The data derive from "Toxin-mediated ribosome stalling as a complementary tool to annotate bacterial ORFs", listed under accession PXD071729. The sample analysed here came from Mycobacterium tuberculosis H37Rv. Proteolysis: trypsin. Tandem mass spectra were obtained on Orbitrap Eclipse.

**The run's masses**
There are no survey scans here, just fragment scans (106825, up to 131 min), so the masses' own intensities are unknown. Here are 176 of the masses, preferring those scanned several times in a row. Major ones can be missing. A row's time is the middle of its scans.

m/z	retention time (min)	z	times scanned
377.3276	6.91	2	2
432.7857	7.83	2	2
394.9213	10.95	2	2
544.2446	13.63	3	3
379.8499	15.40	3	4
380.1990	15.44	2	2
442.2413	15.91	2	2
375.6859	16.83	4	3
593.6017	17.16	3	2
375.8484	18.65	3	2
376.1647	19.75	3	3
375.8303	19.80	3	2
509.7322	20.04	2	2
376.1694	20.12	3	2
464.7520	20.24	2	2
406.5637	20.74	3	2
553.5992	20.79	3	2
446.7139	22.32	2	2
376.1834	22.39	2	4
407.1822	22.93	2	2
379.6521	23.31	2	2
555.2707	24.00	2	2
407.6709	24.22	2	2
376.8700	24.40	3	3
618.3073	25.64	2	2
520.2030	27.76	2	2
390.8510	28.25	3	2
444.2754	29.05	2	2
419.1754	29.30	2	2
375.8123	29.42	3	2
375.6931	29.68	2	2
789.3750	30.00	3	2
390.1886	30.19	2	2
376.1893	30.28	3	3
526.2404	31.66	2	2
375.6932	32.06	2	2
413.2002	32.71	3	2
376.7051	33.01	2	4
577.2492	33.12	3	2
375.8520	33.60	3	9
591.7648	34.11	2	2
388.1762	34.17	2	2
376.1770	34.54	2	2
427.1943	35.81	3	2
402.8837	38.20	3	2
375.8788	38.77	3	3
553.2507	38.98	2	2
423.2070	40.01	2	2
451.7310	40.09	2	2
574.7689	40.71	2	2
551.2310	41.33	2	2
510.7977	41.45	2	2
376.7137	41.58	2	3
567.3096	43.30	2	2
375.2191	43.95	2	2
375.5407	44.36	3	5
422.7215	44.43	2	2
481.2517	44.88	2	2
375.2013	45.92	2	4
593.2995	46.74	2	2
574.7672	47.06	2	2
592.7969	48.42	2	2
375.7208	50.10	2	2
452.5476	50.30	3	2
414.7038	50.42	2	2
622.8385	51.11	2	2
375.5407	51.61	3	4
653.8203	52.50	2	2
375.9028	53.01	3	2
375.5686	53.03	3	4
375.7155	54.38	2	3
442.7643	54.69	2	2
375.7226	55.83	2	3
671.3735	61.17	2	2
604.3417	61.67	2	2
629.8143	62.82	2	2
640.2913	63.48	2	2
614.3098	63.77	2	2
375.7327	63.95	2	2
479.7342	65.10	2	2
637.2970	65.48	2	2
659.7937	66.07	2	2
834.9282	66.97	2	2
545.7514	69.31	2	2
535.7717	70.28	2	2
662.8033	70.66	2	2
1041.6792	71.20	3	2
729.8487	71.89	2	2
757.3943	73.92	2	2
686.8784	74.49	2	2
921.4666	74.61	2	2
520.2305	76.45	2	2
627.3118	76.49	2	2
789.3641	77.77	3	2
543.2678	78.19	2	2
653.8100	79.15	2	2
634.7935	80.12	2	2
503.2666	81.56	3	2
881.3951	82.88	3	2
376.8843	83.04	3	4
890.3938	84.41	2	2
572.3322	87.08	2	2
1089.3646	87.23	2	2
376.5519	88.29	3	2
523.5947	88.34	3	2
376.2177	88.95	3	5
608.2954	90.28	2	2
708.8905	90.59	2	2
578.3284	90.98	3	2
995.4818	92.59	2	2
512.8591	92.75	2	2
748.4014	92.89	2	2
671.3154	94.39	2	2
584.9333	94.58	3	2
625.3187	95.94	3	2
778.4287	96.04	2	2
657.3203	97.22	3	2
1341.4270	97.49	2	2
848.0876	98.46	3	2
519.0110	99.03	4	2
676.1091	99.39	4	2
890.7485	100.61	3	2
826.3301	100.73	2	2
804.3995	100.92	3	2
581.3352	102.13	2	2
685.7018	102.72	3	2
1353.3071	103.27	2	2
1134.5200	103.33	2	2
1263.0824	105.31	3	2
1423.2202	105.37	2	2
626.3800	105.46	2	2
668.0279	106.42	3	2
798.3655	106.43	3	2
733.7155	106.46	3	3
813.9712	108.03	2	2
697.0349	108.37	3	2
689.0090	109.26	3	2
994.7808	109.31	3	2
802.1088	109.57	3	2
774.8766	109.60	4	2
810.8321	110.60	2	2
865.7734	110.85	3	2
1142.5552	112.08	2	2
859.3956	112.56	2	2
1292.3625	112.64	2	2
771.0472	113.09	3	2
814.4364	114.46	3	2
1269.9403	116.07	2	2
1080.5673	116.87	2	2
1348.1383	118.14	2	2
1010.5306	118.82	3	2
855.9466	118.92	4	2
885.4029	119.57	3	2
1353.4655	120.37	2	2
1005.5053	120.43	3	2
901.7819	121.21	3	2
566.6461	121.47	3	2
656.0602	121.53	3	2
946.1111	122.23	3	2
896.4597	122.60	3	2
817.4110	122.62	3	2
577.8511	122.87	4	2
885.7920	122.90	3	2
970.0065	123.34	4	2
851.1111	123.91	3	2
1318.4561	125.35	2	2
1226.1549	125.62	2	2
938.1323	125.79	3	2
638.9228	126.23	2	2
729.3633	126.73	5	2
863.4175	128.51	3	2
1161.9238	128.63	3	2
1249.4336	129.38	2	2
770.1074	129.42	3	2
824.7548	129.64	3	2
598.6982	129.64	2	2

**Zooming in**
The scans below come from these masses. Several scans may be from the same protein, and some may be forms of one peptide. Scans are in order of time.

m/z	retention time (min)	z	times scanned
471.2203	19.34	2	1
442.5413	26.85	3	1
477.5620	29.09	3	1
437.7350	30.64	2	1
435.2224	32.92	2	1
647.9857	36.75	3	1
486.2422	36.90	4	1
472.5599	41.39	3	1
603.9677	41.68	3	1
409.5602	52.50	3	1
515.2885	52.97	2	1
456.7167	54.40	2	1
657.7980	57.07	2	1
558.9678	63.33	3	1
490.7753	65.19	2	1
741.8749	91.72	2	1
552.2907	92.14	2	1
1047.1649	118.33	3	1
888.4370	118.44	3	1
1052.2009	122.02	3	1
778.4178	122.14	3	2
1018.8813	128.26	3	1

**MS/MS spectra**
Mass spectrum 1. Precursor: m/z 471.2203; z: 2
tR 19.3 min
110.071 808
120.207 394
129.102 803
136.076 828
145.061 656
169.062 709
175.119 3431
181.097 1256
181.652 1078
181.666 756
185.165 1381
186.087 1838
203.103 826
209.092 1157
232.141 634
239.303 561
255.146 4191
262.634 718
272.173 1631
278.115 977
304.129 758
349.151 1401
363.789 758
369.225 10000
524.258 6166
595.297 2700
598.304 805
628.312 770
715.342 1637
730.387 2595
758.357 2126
Best match: EPSGSDPPR
Estimated confidence: 0.90
Source protein: Probable conserved membrane protein (Rv0227c, P96409)
Matched peaks: 145.061 (int. SG); 175.119 (y1); 209.092 (b2-18); 255.146 (y2-17); 272.173 (y2); 369.225 (y3); 628.312 (y6); 715.342 (y7)

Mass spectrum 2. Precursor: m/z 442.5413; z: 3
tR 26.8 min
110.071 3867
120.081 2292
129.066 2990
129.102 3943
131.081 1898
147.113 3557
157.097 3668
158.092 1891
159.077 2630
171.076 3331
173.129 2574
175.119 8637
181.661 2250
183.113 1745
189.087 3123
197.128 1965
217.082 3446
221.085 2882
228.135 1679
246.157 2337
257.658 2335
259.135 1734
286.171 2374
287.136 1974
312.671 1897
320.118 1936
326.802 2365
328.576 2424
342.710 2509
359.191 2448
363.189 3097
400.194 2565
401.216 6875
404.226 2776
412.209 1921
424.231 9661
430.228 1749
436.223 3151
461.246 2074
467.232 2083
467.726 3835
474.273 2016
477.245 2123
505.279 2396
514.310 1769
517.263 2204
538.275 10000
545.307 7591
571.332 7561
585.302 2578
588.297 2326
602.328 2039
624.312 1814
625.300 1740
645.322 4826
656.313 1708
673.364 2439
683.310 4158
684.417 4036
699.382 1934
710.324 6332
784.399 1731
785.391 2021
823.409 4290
Best match: TDSAQLGDHPER
Estimated confidence: 0.99
Source protein: Probable methylmalonyl-CoA mutase small subunit (mutA, P9WJK7)
Matched peaks: 110.071 (immonium H); 158.092 (y1-17); 175.119 (y1); 189.087 (a2); 217.082 (b2); 287.136 (y2-17); 401.216 (y3); 412.209 (y7^2); 467.232 (y8-18^2); 467.726 (y8-17^2); 538.275 (y4); 710.324 (y6); 823.409 (y7)

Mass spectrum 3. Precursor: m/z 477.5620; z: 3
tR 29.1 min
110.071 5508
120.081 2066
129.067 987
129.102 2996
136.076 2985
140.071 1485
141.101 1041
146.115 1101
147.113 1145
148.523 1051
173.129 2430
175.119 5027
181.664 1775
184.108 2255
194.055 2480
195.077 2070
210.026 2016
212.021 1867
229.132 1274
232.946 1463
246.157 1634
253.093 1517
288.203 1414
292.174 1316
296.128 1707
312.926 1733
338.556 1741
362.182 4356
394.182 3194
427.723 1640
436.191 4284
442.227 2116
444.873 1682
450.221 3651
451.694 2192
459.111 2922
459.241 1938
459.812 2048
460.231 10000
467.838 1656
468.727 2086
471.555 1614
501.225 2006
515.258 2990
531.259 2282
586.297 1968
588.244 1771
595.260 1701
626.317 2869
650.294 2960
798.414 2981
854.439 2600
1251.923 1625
Best match: QTTVVDHAEAGM[Oxidation]R
Estimated confidence: 0.99
Source protein: Mycocerosic acid synthase-like polyketide synthase (pks5, O53901)
Matched peaks: 110.071 (immonium H); 175.119 (y1); 362.182 (y7-64^2); 394.182 (y7^2); 450.221 (y4); 451.694 (y8^2); 471.555 (p-18^3); 501.225 (y9^2); 515.258 (y5-64); 586.297 (y6-64); 626.317 (b6-18); 650.294 (y6)

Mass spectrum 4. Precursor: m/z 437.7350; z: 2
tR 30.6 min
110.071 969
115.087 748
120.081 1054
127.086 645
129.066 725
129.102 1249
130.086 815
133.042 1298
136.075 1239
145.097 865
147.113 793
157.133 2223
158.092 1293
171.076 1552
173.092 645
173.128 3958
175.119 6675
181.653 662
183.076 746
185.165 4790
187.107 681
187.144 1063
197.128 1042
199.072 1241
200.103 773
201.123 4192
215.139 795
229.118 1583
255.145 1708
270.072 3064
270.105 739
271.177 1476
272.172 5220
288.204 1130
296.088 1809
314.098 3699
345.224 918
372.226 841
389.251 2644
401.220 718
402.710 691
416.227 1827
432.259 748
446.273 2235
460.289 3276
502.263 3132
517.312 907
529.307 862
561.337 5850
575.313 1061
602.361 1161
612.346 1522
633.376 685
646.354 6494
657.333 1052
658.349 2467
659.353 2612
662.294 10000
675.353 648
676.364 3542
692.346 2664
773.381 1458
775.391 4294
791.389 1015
Best match: VEAETGIR
Estimated confidence: 0.99
Source protein: Mycocerosic acid synthase-like polyketide synthase (pks5, O53901)
Matched peaks: 158.092 (y1-17); 175.119 (y1); 201.123 (a2); 229.118 (b2); 271.177 (y2-17); 288.204 (y2); 345.224 (y3); 446.273 (y4); 575.313 (y5); 646.354 (y6); 775.391 (y7)

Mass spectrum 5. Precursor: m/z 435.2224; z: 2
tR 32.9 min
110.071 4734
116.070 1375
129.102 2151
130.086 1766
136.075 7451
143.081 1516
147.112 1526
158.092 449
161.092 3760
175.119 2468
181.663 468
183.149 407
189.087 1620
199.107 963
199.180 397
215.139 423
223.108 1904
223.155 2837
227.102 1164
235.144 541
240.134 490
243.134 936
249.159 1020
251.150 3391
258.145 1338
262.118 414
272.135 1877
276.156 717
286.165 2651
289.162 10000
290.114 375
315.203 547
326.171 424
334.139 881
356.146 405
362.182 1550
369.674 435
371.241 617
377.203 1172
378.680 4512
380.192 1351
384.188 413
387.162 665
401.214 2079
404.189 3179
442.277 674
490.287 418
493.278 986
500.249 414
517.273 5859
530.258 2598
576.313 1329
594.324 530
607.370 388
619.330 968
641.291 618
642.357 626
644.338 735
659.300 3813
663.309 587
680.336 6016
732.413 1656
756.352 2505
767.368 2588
Best match: LPEEPER
Estimated confidence: 0.99
Source protein: Mycocerosic acid synthase-like polyketide synthase (pks5, O53901) (or a close relative)
Matched peaks: 158.092 (y1-17); 175.119 (y1); 183.149 (a2); 369.674 (y6-18^2); 378.680 (y6^2); 384.188 (y3-17); 401.214 (y3); 530.258 (y4); 641.291 (y5-18); 659.300 (y5); 756.352 (y6)
Further peaks fit a co-eluting peptide: HLELTEK, 2+, precursor 435.24. Ions: 147.112 (y1); 251.150 (b2); 276.156 (y2); 377.203 (y3); 380.192 (b3); 490.287 (y4); 493.278 (b4); 594.324 (b5); 619.330 (y5); 732.413 (y6)

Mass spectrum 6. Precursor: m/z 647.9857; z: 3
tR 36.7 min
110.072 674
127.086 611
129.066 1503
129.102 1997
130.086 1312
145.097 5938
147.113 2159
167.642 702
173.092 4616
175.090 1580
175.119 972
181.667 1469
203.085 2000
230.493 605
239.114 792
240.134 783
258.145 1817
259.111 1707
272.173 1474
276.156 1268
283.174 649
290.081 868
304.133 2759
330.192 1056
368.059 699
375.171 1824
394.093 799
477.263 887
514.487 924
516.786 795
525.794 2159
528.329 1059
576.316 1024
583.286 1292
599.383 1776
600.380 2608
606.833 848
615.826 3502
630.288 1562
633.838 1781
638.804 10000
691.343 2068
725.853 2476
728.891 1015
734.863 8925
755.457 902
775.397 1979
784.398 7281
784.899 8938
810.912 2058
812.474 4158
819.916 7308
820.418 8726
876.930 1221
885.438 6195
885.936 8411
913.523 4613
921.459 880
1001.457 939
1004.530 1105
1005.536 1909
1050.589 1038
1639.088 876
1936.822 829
Best match: TAMAVSDDTHTGGAVQKPR
Estimated confidence: 0.99
Source protein: Probable conserved membrane protein (Rv0227c, P96409)
Matched peaks: 110.072 (immonium H); 129.066 (int. GA); 145.097 (a2); 173.092 (b2); 175.090 (int. AM-28); 175.119 (y1); 203.085 (int. AM); 239.114 (int. TH); 240.134 (int. AVS-18); 258.145 (int. AVS); 272.173 (y2); 304.133 (b3); 375.171 (b4); 516.786 (y10-18^2); 525.794 (y10^2); 528.329 (y4); 576.316 (y11^2); 633.838 (y12^2); 691.343 (y13^2); 725.853 (y14-18^2); 734.863 (y14^2); 755.457 (y7); 775.397 (y15-18^2); 784.398 (y15^2); 784.899 (y15^2 isotope); 810.912 (y16-18^2); 812.474 (y8); 819.916 (y16^2); 820.418 (y16^2 isotope); 876.930 (y17-17^2); 885.438 (y17^2); 885.936 (y17^2 isotope); 913.523 (y9); 1050.589 (y10)

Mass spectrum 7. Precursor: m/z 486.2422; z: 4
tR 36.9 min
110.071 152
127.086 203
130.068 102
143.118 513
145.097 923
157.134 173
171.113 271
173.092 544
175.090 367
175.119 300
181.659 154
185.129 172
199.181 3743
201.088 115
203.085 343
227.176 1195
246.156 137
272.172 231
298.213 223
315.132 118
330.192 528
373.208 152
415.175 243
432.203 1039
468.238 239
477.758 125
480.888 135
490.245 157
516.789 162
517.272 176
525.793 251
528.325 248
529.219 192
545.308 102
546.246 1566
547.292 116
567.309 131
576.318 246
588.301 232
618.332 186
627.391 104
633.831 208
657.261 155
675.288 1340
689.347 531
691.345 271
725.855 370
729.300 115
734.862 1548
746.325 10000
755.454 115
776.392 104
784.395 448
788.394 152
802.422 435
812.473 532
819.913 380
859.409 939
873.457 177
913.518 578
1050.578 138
The same neutral mass as scan 6, at another charge and at about the same time. The peaks in common include scan 6's y10, y10^2, y11^2, y12^2, y13^2, y14^2, y15^2 and y16^2.
Best match: TAMAVSDDTHTGGAVQKPR
Estimated confidence: 0.99
Source protein: Probable conserved membrane protein (Rv0227c, P96409)
Matched peaks: 110.071 (immonium H); 145.097 (a2); 173.092 (b2); 175.119 (y1); 272.172 (y2); 490.245 (y14^3); 516.789 (y10-18^2); 525.793 (y10^2); 528.325 (y4); 567.309 (y11-18^2); 576.318 (y11^2); 627.391 (y5); 633.831 (y12^2); 691.345 (y13^2); 725.855 (y14-18^2); 734.862 (y14^2); 755.454 (y7); 784.395 (y15^2); 812.473 (y8); 819.913 (y16^2); 913.518 (y9); 1050.578 (y10)

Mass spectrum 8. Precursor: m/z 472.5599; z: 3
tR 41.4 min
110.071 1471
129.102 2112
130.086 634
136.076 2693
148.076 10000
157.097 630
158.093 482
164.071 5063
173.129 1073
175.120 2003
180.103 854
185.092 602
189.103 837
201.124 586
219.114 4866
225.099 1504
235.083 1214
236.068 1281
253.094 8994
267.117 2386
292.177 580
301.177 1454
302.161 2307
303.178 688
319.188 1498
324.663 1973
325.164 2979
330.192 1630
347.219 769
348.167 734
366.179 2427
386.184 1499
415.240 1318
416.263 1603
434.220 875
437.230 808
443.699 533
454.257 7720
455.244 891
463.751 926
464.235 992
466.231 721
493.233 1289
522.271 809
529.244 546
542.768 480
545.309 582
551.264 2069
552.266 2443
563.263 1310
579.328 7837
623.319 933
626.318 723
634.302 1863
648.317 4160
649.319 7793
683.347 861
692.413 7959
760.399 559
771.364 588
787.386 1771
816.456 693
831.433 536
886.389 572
Best match: Q[Deamidated]TTVVDHAEAGMR
Estimated confidence: 0.50
Also possible: QTTVVDHAEAGMR isolated at M+1 (confidence 0.40)
The 1 Da shift has two readings: isotope or deamidation.
Source protein: Mycocerosic acid synthase-like polyketide synthase (pks5, O53901)
Matched peaks for the first candidate: 110.071 (immonium H); 158.093 (y1-17); 175.120 (y1); 386.184 (y7^2); 434.220 (y4); 443.699 (y8^2); 493.233 (y9^2); 542.768 (y10^2); 563.263 (y5); 634.302 (y6); 771.364 (y7); 886.389 (y8)

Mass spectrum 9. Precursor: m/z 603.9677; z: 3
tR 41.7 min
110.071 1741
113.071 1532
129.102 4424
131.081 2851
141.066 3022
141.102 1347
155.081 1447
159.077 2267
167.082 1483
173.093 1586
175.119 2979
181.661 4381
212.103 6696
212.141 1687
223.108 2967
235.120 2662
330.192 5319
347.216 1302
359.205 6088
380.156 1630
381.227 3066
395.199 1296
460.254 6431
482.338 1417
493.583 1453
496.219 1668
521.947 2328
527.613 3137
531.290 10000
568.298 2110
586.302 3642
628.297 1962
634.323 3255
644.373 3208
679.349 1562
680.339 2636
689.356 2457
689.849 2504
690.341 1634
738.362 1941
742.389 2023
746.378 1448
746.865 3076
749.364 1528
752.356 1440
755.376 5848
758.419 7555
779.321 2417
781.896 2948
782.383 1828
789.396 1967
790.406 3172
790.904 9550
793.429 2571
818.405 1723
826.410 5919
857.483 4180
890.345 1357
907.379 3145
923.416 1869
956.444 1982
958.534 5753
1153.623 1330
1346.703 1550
Best match: GTAANQDGHTVNIATPSR
Estimated confidence: 0.99
Source protein: Mycocerosic acid synthase-like polyketide synthase (pks5, O53901)
Matched peaks: 110.071 (immonium H); 131.081 (a2); 141.066 (b2-18); 155.081 (int. TA-18); 159.077 (b2); 173.093 (int. TA); 175.119 (y1); 212.103 (b3-18); 359.205 (y3); 460.254 (y4); 531.290 (y5); 568.298 (y11-17^2); 634.323 (y12^2); 644.373 (y6); 689.356 (y13-18^2); 689.849 (y13-17^2); 746.378 (y14-18^2); 746.865 (y14-17^2); 755.376 (y14^2); 758.419 (y7); 781.896 (y15-18^2); 782.383 (y15-17^2); 790.904 (y15^2); 818.405 (b17^2); 826.410 (y16^2); 857.483 (y8); 958.534 (y9)

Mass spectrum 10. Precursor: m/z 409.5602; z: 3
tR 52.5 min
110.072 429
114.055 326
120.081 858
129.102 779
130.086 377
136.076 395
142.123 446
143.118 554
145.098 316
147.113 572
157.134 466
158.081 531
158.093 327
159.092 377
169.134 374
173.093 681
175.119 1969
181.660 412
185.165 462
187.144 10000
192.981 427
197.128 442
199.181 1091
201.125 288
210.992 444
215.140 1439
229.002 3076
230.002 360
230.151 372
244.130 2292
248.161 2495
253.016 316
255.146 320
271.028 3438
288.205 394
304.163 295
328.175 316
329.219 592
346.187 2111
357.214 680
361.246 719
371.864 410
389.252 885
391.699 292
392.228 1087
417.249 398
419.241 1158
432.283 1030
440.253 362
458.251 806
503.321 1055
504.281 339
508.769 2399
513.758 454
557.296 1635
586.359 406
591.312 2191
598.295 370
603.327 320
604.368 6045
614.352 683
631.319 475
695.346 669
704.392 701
Best match: LPTQRPDFPR
Estimated confidence: 0.99
Source protein: Probable conserved membrane protein (Rv0227c, P96409)
Matched peaks: 120.081 (immonium F); 158.093 (y1-17); 175.119 (y1); 255.146 (y2-17); 371.864 (y9^3); 419.241 (y3); 440.253 (b4); 458.251 (y7^2); 508.769 (y8^2); 557.296 (y9^2); 631.319 (y5)

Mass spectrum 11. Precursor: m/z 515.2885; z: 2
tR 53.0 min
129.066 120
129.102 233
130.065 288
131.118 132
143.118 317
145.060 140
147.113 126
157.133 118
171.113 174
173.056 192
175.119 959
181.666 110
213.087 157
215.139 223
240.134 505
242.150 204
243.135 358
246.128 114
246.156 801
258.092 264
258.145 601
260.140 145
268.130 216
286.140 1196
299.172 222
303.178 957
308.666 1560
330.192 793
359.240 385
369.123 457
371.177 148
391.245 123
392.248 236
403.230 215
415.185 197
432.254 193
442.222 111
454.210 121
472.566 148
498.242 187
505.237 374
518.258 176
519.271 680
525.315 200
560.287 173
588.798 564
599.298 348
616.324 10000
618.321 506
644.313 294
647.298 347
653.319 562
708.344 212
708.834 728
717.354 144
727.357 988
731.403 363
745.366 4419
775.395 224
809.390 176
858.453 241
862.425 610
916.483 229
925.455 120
Best match: LGQLLSQDR
Estimated confidence: 0.90
Source protein: ATPase BagB (bagB, I6Y498)
Matched peaks: 143.118 (a2); 171.113 (b2); 175.119 (y1); 299.172 (b3); 505.237 (y4); 618.321 (y5); 731.403 (y6); 916.483 (y8)
Further peaks fit a co-eluting peptide: IQEGSGLSKEDIDR, 3+, precursor 516.26. Ions: 242.150 (b2); 403.230 (y3); 518.258 (y4); 647.298 (y5); 775.395 (y6); 862.425 (y7)

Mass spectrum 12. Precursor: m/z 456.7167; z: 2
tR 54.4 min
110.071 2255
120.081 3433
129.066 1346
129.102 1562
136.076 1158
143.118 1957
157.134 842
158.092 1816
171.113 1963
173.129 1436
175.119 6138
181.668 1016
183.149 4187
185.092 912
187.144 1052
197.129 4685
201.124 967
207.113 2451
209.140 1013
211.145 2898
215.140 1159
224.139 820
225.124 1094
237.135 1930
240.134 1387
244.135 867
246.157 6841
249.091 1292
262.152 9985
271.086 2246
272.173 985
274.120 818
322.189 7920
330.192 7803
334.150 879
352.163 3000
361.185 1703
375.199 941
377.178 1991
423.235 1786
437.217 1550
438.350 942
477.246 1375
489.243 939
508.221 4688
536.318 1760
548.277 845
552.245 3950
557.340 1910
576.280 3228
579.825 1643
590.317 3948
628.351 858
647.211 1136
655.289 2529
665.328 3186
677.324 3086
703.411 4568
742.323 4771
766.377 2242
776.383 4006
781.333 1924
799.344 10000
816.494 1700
Best match: LGSFMDSR
Estimated confidence: 0.99
Source protein: ATPase BagB (bagB, I6Y498)
Matched peaks: 120.081 (immonium F); 143.118 (a2); 158.092 (y1-17); 171.113 (b2); 175.119 (y1); 240.134 (b3-18); 262.152 (y2); 377.178 (y3); 508.221 (y4); 655.289 (y5); 742.323 (y6); 781.333 (y7-18); 799.344 (y7)
Further peaks fit a co-eluting peptide: ELDVHVTSQDAR, 3+, precursor 457.23. Ions: 246.157 (y2); 361.185 (y3); 489.243 (y4); 576.280 (y5); 677.324 (y6)

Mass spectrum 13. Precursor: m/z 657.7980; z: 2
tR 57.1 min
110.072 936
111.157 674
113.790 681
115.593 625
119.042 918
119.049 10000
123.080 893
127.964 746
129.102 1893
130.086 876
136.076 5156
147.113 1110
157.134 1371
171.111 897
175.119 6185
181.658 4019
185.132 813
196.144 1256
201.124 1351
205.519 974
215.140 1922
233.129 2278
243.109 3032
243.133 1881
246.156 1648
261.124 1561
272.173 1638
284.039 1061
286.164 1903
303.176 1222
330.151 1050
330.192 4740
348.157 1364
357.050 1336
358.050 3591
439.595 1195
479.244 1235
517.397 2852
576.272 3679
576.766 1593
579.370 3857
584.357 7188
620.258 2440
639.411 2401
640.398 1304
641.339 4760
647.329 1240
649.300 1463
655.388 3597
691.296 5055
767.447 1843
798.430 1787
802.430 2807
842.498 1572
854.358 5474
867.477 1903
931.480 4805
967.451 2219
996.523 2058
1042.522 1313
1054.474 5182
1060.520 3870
Best match: YPSLYAGDEDGK
Estimated confidence: 0.99
Source protein: Probable conserved membrane protein (Rv0227c, P96409)
Matched peaks: 129.102 (y1-18); 130.086 (y1-17); 136.076 (immonium Y); 147.113 (y1); 233.129 (a2); 243.109 (b2-18); 261.124 (b2); 330.151 (b3-18); 348.157 (b3); 576.272 (y11^2); 620.258 (y6); 691.296 (y7); 854.358 (y8); 967.451 (y9); 1054.474 (y10)

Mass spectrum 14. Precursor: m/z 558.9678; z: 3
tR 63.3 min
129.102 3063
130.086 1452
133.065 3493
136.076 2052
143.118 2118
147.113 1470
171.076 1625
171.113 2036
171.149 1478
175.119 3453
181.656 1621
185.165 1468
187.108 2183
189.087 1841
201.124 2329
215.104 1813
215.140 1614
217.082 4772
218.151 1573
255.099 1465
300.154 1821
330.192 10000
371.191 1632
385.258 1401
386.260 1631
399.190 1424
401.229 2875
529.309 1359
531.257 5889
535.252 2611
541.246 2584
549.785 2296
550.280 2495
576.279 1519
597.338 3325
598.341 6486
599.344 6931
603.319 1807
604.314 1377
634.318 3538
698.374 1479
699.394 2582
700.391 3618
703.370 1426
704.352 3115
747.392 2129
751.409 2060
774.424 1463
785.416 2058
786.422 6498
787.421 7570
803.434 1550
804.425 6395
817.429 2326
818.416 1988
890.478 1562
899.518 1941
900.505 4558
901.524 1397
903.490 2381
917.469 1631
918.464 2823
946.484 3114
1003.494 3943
Best match: no reliable match

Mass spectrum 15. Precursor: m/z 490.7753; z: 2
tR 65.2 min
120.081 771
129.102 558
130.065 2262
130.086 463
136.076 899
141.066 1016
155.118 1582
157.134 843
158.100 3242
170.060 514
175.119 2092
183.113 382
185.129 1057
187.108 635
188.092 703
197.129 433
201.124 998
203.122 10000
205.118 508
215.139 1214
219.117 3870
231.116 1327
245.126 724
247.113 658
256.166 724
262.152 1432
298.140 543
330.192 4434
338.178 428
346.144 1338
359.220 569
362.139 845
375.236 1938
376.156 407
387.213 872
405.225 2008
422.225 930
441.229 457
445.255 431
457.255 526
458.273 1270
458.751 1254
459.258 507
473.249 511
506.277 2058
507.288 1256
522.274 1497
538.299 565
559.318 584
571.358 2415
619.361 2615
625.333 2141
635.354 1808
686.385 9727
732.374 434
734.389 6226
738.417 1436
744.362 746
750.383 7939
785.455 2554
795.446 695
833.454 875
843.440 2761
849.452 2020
Best match: ELLSTVYR
Estimated confidence: 0.90
Source protein: Mycocerosic acid synthase-like polyketide synthase (pks5, O53901)
Matched peaks: 136.076 (immonium Y); 175.119 (y1); 215.139 (a2); 338.178 (y2); 538.299 (y4); 625.333 (y5); 738.417 (y6)
Further peaks fit a co-eluting peptide: M[Oxidation]VDLMISR, 2+, precursor 490.75. Ions: 247.113 (b2); 262.152 (y2); 362.139 (b3); 375.236 (y3); 506.277 (y4); 619.361 (y5); 734.389 (y6); 833.454 (y7)

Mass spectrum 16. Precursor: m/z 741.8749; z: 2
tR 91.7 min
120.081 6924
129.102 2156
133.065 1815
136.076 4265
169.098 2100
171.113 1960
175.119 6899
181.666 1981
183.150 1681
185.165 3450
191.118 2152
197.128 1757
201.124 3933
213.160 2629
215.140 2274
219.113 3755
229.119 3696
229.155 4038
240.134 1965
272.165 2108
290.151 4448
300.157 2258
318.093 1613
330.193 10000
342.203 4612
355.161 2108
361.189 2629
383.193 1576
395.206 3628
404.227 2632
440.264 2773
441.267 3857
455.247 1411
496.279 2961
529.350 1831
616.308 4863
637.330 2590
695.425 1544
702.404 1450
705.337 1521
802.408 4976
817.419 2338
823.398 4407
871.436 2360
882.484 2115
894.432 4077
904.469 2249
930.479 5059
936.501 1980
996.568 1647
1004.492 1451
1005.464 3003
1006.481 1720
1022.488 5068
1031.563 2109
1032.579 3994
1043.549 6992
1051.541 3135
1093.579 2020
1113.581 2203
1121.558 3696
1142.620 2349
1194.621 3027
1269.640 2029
Best match: FAAAVQAALEDGYR isolated at M+1
Estimated confidence: 0.99
Source protein: Mycocerosic acid synthase-like polyketide synthase (pks5, O53901)
Matched peaks: 120.081 (immonium F); 136.076 (immonium Y); 175.119 (y1); 191.118 (a2); 219.113 (b2); 290.151 (b3); 361.189 (b4); 395.206 (y3); 823.398 (y7); 894.432 (y8); 1004.492 (y9-18); 1005.464 (y9-17); 1022.488 (y9); 1121.558 (y10)

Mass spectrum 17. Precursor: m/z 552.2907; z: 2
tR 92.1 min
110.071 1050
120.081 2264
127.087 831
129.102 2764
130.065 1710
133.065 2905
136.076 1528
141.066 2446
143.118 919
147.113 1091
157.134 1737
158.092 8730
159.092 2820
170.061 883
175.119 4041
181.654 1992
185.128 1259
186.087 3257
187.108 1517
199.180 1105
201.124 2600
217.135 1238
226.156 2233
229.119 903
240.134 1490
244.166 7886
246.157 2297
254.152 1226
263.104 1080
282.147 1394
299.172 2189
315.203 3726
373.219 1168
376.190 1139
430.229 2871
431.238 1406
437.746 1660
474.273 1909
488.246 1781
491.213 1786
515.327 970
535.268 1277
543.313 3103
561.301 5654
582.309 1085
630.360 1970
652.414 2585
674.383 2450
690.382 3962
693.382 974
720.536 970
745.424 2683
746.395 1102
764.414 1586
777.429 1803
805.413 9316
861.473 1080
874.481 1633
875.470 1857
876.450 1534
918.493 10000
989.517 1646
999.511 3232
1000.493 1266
Best match: NALDFLDAPK
Estimated confidence: 0.99
Source protein: ATPase BagB (bagB, I6Y498)
Matched peaks: 120.081 (immonium F); 129.102 (y1-18); 147.113 (y1); 157.134 (int. AL-28); 158.092 (a2); 185.128 (int. AL); 186.087 (b2); 226.156 (y2-18); 244.166 (y2); 263.104 (int. DF); 282.147 (b3-17); 299.172 (b3); 315.203 (y3); 430.229 (y4); 491.213 (int. DFLD); 543.313 (y5); 690.382 (y6); 805.413 (y7); 918.493 (y8)
Further peaks fit a co-eluting peptide: DIPFDVIQR, 2+, precursor 551.80. Ions: 175.119 (y1); 229.119 (b2); 515.327 (y4); 630.360 (y5); 777.429 (y6); 874.481 (y7)

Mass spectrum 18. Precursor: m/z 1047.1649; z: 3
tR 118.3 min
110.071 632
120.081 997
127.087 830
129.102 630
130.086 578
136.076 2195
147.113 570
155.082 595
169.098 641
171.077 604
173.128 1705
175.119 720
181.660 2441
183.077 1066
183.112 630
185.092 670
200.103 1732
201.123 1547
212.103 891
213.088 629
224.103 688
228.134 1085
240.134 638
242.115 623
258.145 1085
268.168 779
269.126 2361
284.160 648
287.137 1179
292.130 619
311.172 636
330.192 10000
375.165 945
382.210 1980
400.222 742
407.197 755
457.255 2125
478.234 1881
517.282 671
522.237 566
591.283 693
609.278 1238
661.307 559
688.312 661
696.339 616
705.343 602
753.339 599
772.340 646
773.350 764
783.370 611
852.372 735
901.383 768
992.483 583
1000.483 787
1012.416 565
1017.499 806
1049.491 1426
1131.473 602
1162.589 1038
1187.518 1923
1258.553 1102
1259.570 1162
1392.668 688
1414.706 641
Best match: AQSILDNQFYQTVATSLAGTQEYMAMEK isolated at M+1
Estimated confidence: 0.90
Source protein: ATPase BagB (bagB, I6Y498)
Matched peaks: 120.081 (immonium F); 129.102 (y1-18); 130.086 (y1-17); 136.076 (immonium Y); 147.113 (y1); 183.077 (b2-17); 200.103 (b2); 258.145 (y2-18); 269.126 (b3-18); 287.137 (b3); 382.210 (b4-18); 400.222 (b4); 407.197 (y3); 478.234 (y4); 609.278 (y5); 772.340 (y6); 901.383 (y7); 1000.483 (b9-17); 1012.416 (y8-17); 1017.499 (b9); 1187.518 (y10); 1258.553 (y11); 1392.668 (b12-17)

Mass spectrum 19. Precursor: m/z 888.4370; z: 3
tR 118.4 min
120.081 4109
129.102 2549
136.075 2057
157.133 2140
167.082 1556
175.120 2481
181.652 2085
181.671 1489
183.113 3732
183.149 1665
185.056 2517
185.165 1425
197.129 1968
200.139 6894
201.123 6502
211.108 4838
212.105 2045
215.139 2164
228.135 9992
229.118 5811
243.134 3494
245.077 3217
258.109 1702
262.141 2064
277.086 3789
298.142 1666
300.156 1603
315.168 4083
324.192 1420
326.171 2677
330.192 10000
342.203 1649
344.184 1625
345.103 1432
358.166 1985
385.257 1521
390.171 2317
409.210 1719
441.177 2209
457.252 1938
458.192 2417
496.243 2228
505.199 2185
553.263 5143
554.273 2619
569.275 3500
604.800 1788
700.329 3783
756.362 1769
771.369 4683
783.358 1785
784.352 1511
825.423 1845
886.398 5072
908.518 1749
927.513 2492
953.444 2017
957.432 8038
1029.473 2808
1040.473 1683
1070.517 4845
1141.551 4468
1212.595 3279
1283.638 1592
Best match: NLSPNGGDKPTGELAAAIADAFGSFDK
Estimated confidence: 0.99
Source protein: Superoxide dismutase [Fe] (sodB, P9WGE7)
Matched peaks: 120.081 (immonium F); 129.102 (y1-18); 183.113 (int. LS-18); 200.139 (a2); 201.123 (int. LS); 211.108 (b2-17); 212.105 (int. PN); 215.139 (int. EL-28); 228.135 (b2); 243.134 (int. EL); 258.109 (int. ADA); 262.141 (y2); 298.142 (b3-17); 300.156 (int. GEL); 315.168 (b3); 409.210 (y3); 441.177 (int. PNGGD); 496.243 (y4); 553.263 (y5); 700.329 (y6); 771.369 (y7); 886.398 (y8); 957.432 (y9); 1070.517 (y10); 1141.551 (y11); 1212.595 (y12); 1283.638 (y13)

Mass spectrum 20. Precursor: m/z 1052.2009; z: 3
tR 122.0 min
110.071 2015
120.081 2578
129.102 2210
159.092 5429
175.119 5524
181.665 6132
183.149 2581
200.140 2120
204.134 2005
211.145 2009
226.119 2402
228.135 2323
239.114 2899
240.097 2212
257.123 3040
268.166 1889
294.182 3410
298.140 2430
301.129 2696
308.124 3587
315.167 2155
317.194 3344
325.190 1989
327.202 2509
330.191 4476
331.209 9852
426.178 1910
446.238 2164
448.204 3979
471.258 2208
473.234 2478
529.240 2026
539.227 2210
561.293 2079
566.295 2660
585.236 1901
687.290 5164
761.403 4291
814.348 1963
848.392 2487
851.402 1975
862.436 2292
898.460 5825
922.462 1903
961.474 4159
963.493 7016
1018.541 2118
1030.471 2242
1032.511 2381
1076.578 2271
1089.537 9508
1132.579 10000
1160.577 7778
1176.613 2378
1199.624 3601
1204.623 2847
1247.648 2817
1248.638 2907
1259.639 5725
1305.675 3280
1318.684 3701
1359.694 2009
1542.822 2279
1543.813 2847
Best match: SYGVAPGAVIGHSLGESAAAVVAGALC[Carbamidomethyl]LEDGVR isolated at M+1
Estimated confidence: 0.90
Source protein: Mycocerosic acid synthase-like polyketide synthase (pks5, O53901)
Matched peaks: 110.071 (immonium H); 175.119 (y1); 226.119 (int. APG); 228.135 (int. GVA); 268.166 (int. VAP); 308.124 (b3); 327.202 (int. VVAG); 331.209 (y3); 446.238 (y4); 848.392 (y7); 898.460 (b20^2); 961.474 (y8); 1032.511 (y9); 1089.537 (y10); 1160.577 (y11); 1176.613 (y24^2); 1259.639 (y12)

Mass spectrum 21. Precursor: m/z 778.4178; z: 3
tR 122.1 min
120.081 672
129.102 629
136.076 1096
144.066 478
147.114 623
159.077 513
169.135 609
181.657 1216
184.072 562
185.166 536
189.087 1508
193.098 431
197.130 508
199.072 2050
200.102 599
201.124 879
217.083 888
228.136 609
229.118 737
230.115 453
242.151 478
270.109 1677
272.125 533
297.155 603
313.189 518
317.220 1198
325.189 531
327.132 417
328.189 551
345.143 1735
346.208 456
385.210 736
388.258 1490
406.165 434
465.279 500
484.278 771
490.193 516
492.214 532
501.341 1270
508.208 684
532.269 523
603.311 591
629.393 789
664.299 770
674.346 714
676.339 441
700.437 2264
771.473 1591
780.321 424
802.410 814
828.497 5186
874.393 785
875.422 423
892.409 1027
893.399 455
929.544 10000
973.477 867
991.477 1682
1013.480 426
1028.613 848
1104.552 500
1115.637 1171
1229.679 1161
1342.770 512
Best match: DTAGYGVDIVLNSVTGAAQLAGLK
Estimated confidence: 0.99
Source protein: Mycocerosic acid synthase-like polyketide synthase (pks5, O53901)
Matched peaks: 129.102 (y1-18); 136.076 (immonium Y); 147.114 (y1); 159.077 (int. TG); 189.087 (a2); 199.072 (b2-18); 200.102 (int. AQ); 201.124 (int. VT); 217.083 (b2); 228.136 (int. LN); 229.118 (int. DI); 230.115 (int. TAG); 242.151 (int. QL); 270.109 (b3-18); 272.125 (int. GVD); 313.189 (int. AQL); 317.220 (y3); 327.132 (b4-18); 328.189 (int. VDI); 345.143 (b4); 385.210 (int. GVDI); 388.258 (y4); 465.279 (y10^2); 490.193 (b5-18); 501.341 (y5); 508.208 (b5); 629.393 (y6); 664.299 (b7); 700.437 (y7); 771.473 (y8); 828.497 (y9); 874.393 (b9-18); 892.409 (b9); 929.544 (y10); 973.477 (b10-18); 991.477 (b10); 1028.613 (y11); 1104.552 (b11); 1115.637 (y12); 1229.679 (y13); 1342.770 (y14)

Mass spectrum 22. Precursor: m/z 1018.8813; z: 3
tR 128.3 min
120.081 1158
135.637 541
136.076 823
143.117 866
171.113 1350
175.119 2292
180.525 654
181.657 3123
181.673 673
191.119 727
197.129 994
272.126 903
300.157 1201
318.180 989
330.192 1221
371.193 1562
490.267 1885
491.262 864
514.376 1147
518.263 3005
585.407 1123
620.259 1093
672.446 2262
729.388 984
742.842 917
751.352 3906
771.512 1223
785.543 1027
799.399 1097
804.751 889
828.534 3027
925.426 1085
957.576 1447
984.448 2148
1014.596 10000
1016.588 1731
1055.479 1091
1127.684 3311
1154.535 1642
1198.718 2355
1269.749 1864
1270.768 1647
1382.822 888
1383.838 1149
Best match: VAEAFPANGATADTNAAVLAALGEGVSALLIR isolated at M+1
Estimated confidence: 0.98
Source protein: Probable methylmalonyl-CoA mutase small subunit (mutA, P9WJK7)
Matched peaks: 120.081 (immonium F); 143.117 (a2); 171.113 (b2); 175.119 (y1); 272.126 (int. AEA); 300.157 (b3); 371.193 (b4); 490.267 (a5); 514.376 (y4); 518.263 (b5); 585.407 (y5); 672.446 (y6); 771.512 (y7); 828.534 (y8); 957.576 (y9); 1014.596 (y10); 1127.684 (y11); 1198.718 (y12); 1269.749 (y13)

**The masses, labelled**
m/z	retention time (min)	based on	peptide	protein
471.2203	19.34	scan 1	EPSGSDPPR	Probable conserved membrane protein (P96409)
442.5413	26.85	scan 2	TDSAQLGDHPER	mutA
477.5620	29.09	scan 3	QTTVVDHAEAGM[Oxidation]R	pks5
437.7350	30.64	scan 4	VEAETGIR	pks5
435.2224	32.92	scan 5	LPEEPER	pks5 (or a close relative)
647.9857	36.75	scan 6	TAMAVSDDTHTGGAVQKPR	Probable conserved membrane protein (P96409)
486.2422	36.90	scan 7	TAMAVSDDTHTGGAVQKPR	Probable conserved membrane protein (P96409)
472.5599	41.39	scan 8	Q[Deamidated]TTVVDHAEAGMR (uncertain)	pks5
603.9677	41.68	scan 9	GTAANQDGHTVNIATPSR	pks5
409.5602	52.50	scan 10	LPTQRPDFPR	Probable conserved membrane protein (P96409)
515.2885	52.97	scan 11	LGQLLSQDR	bagB
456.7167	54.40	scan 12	LGSFMDSR	bagB
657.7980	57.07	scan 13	YPSLYAGDEDGK	Probable conserved membrane protein (P96409)
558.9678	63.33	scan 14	unlabelled	-
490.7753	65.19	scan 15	ELLSTVYR	pks5
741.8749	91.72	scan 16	FAAAVQAALEDGYR isolated at M+1	pks5
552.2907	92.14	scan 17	NALDFLDAPK	bagB
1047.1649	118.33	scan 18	AQSILDNQFYQTVATSLAGTQEYMAMEK isolated at M+1	bagB
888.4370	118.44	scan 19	NLSPNGGDKPTGELAAAIADAFGSFDK	sodB
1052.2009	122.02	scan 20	SYGVAPGAVIGHSLGESAAAVVAGALC[Carbamidomethyl]LEDGVR isolated at M+1	pks5
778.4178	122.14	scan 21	DTAGYGVDIVLNSVTGAAQLAGLK	pks5
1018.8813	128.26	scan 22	VAEAFPANGATADTNAAVLAALGEGVSALLIR isolated at M+1	mutA

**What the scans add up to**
- Scans 1, 6, 7, 10 and 13: 4 peptides of Probable conserved membrane protein (Rv0227c, P96409). These scans cover residues 119-137, 215-226 and 380-398 of its 421 residues.
- Scans 2 and 22: 2 peptides of Probable methylmalonyl-CoA mutase small subunit (mutA, P9WJK7). These scans cover residues 32-43 and 92-123 of its 615 residues.
- Scans 3, 4, 5, 8, 9, 15, 16, 20 and 21: 8 peptides of Mycocerosic acid synthase-like polyketide synthase (pks5, O53901). These scans cover residues 276-293, 622-654, 794-807, 914-920, 1410-1422, 1622-1645, 1696-1703 and 2070-2077 of its 2108 residues. 1 of the peptides could also come from a close relative.
- Scans 11, 12, 17 and 18: 4 peptides of ATPase BagB (bagB, I6Y498). These scans cover residues 111-147, 160-169 and 171-178 of its 386 residues.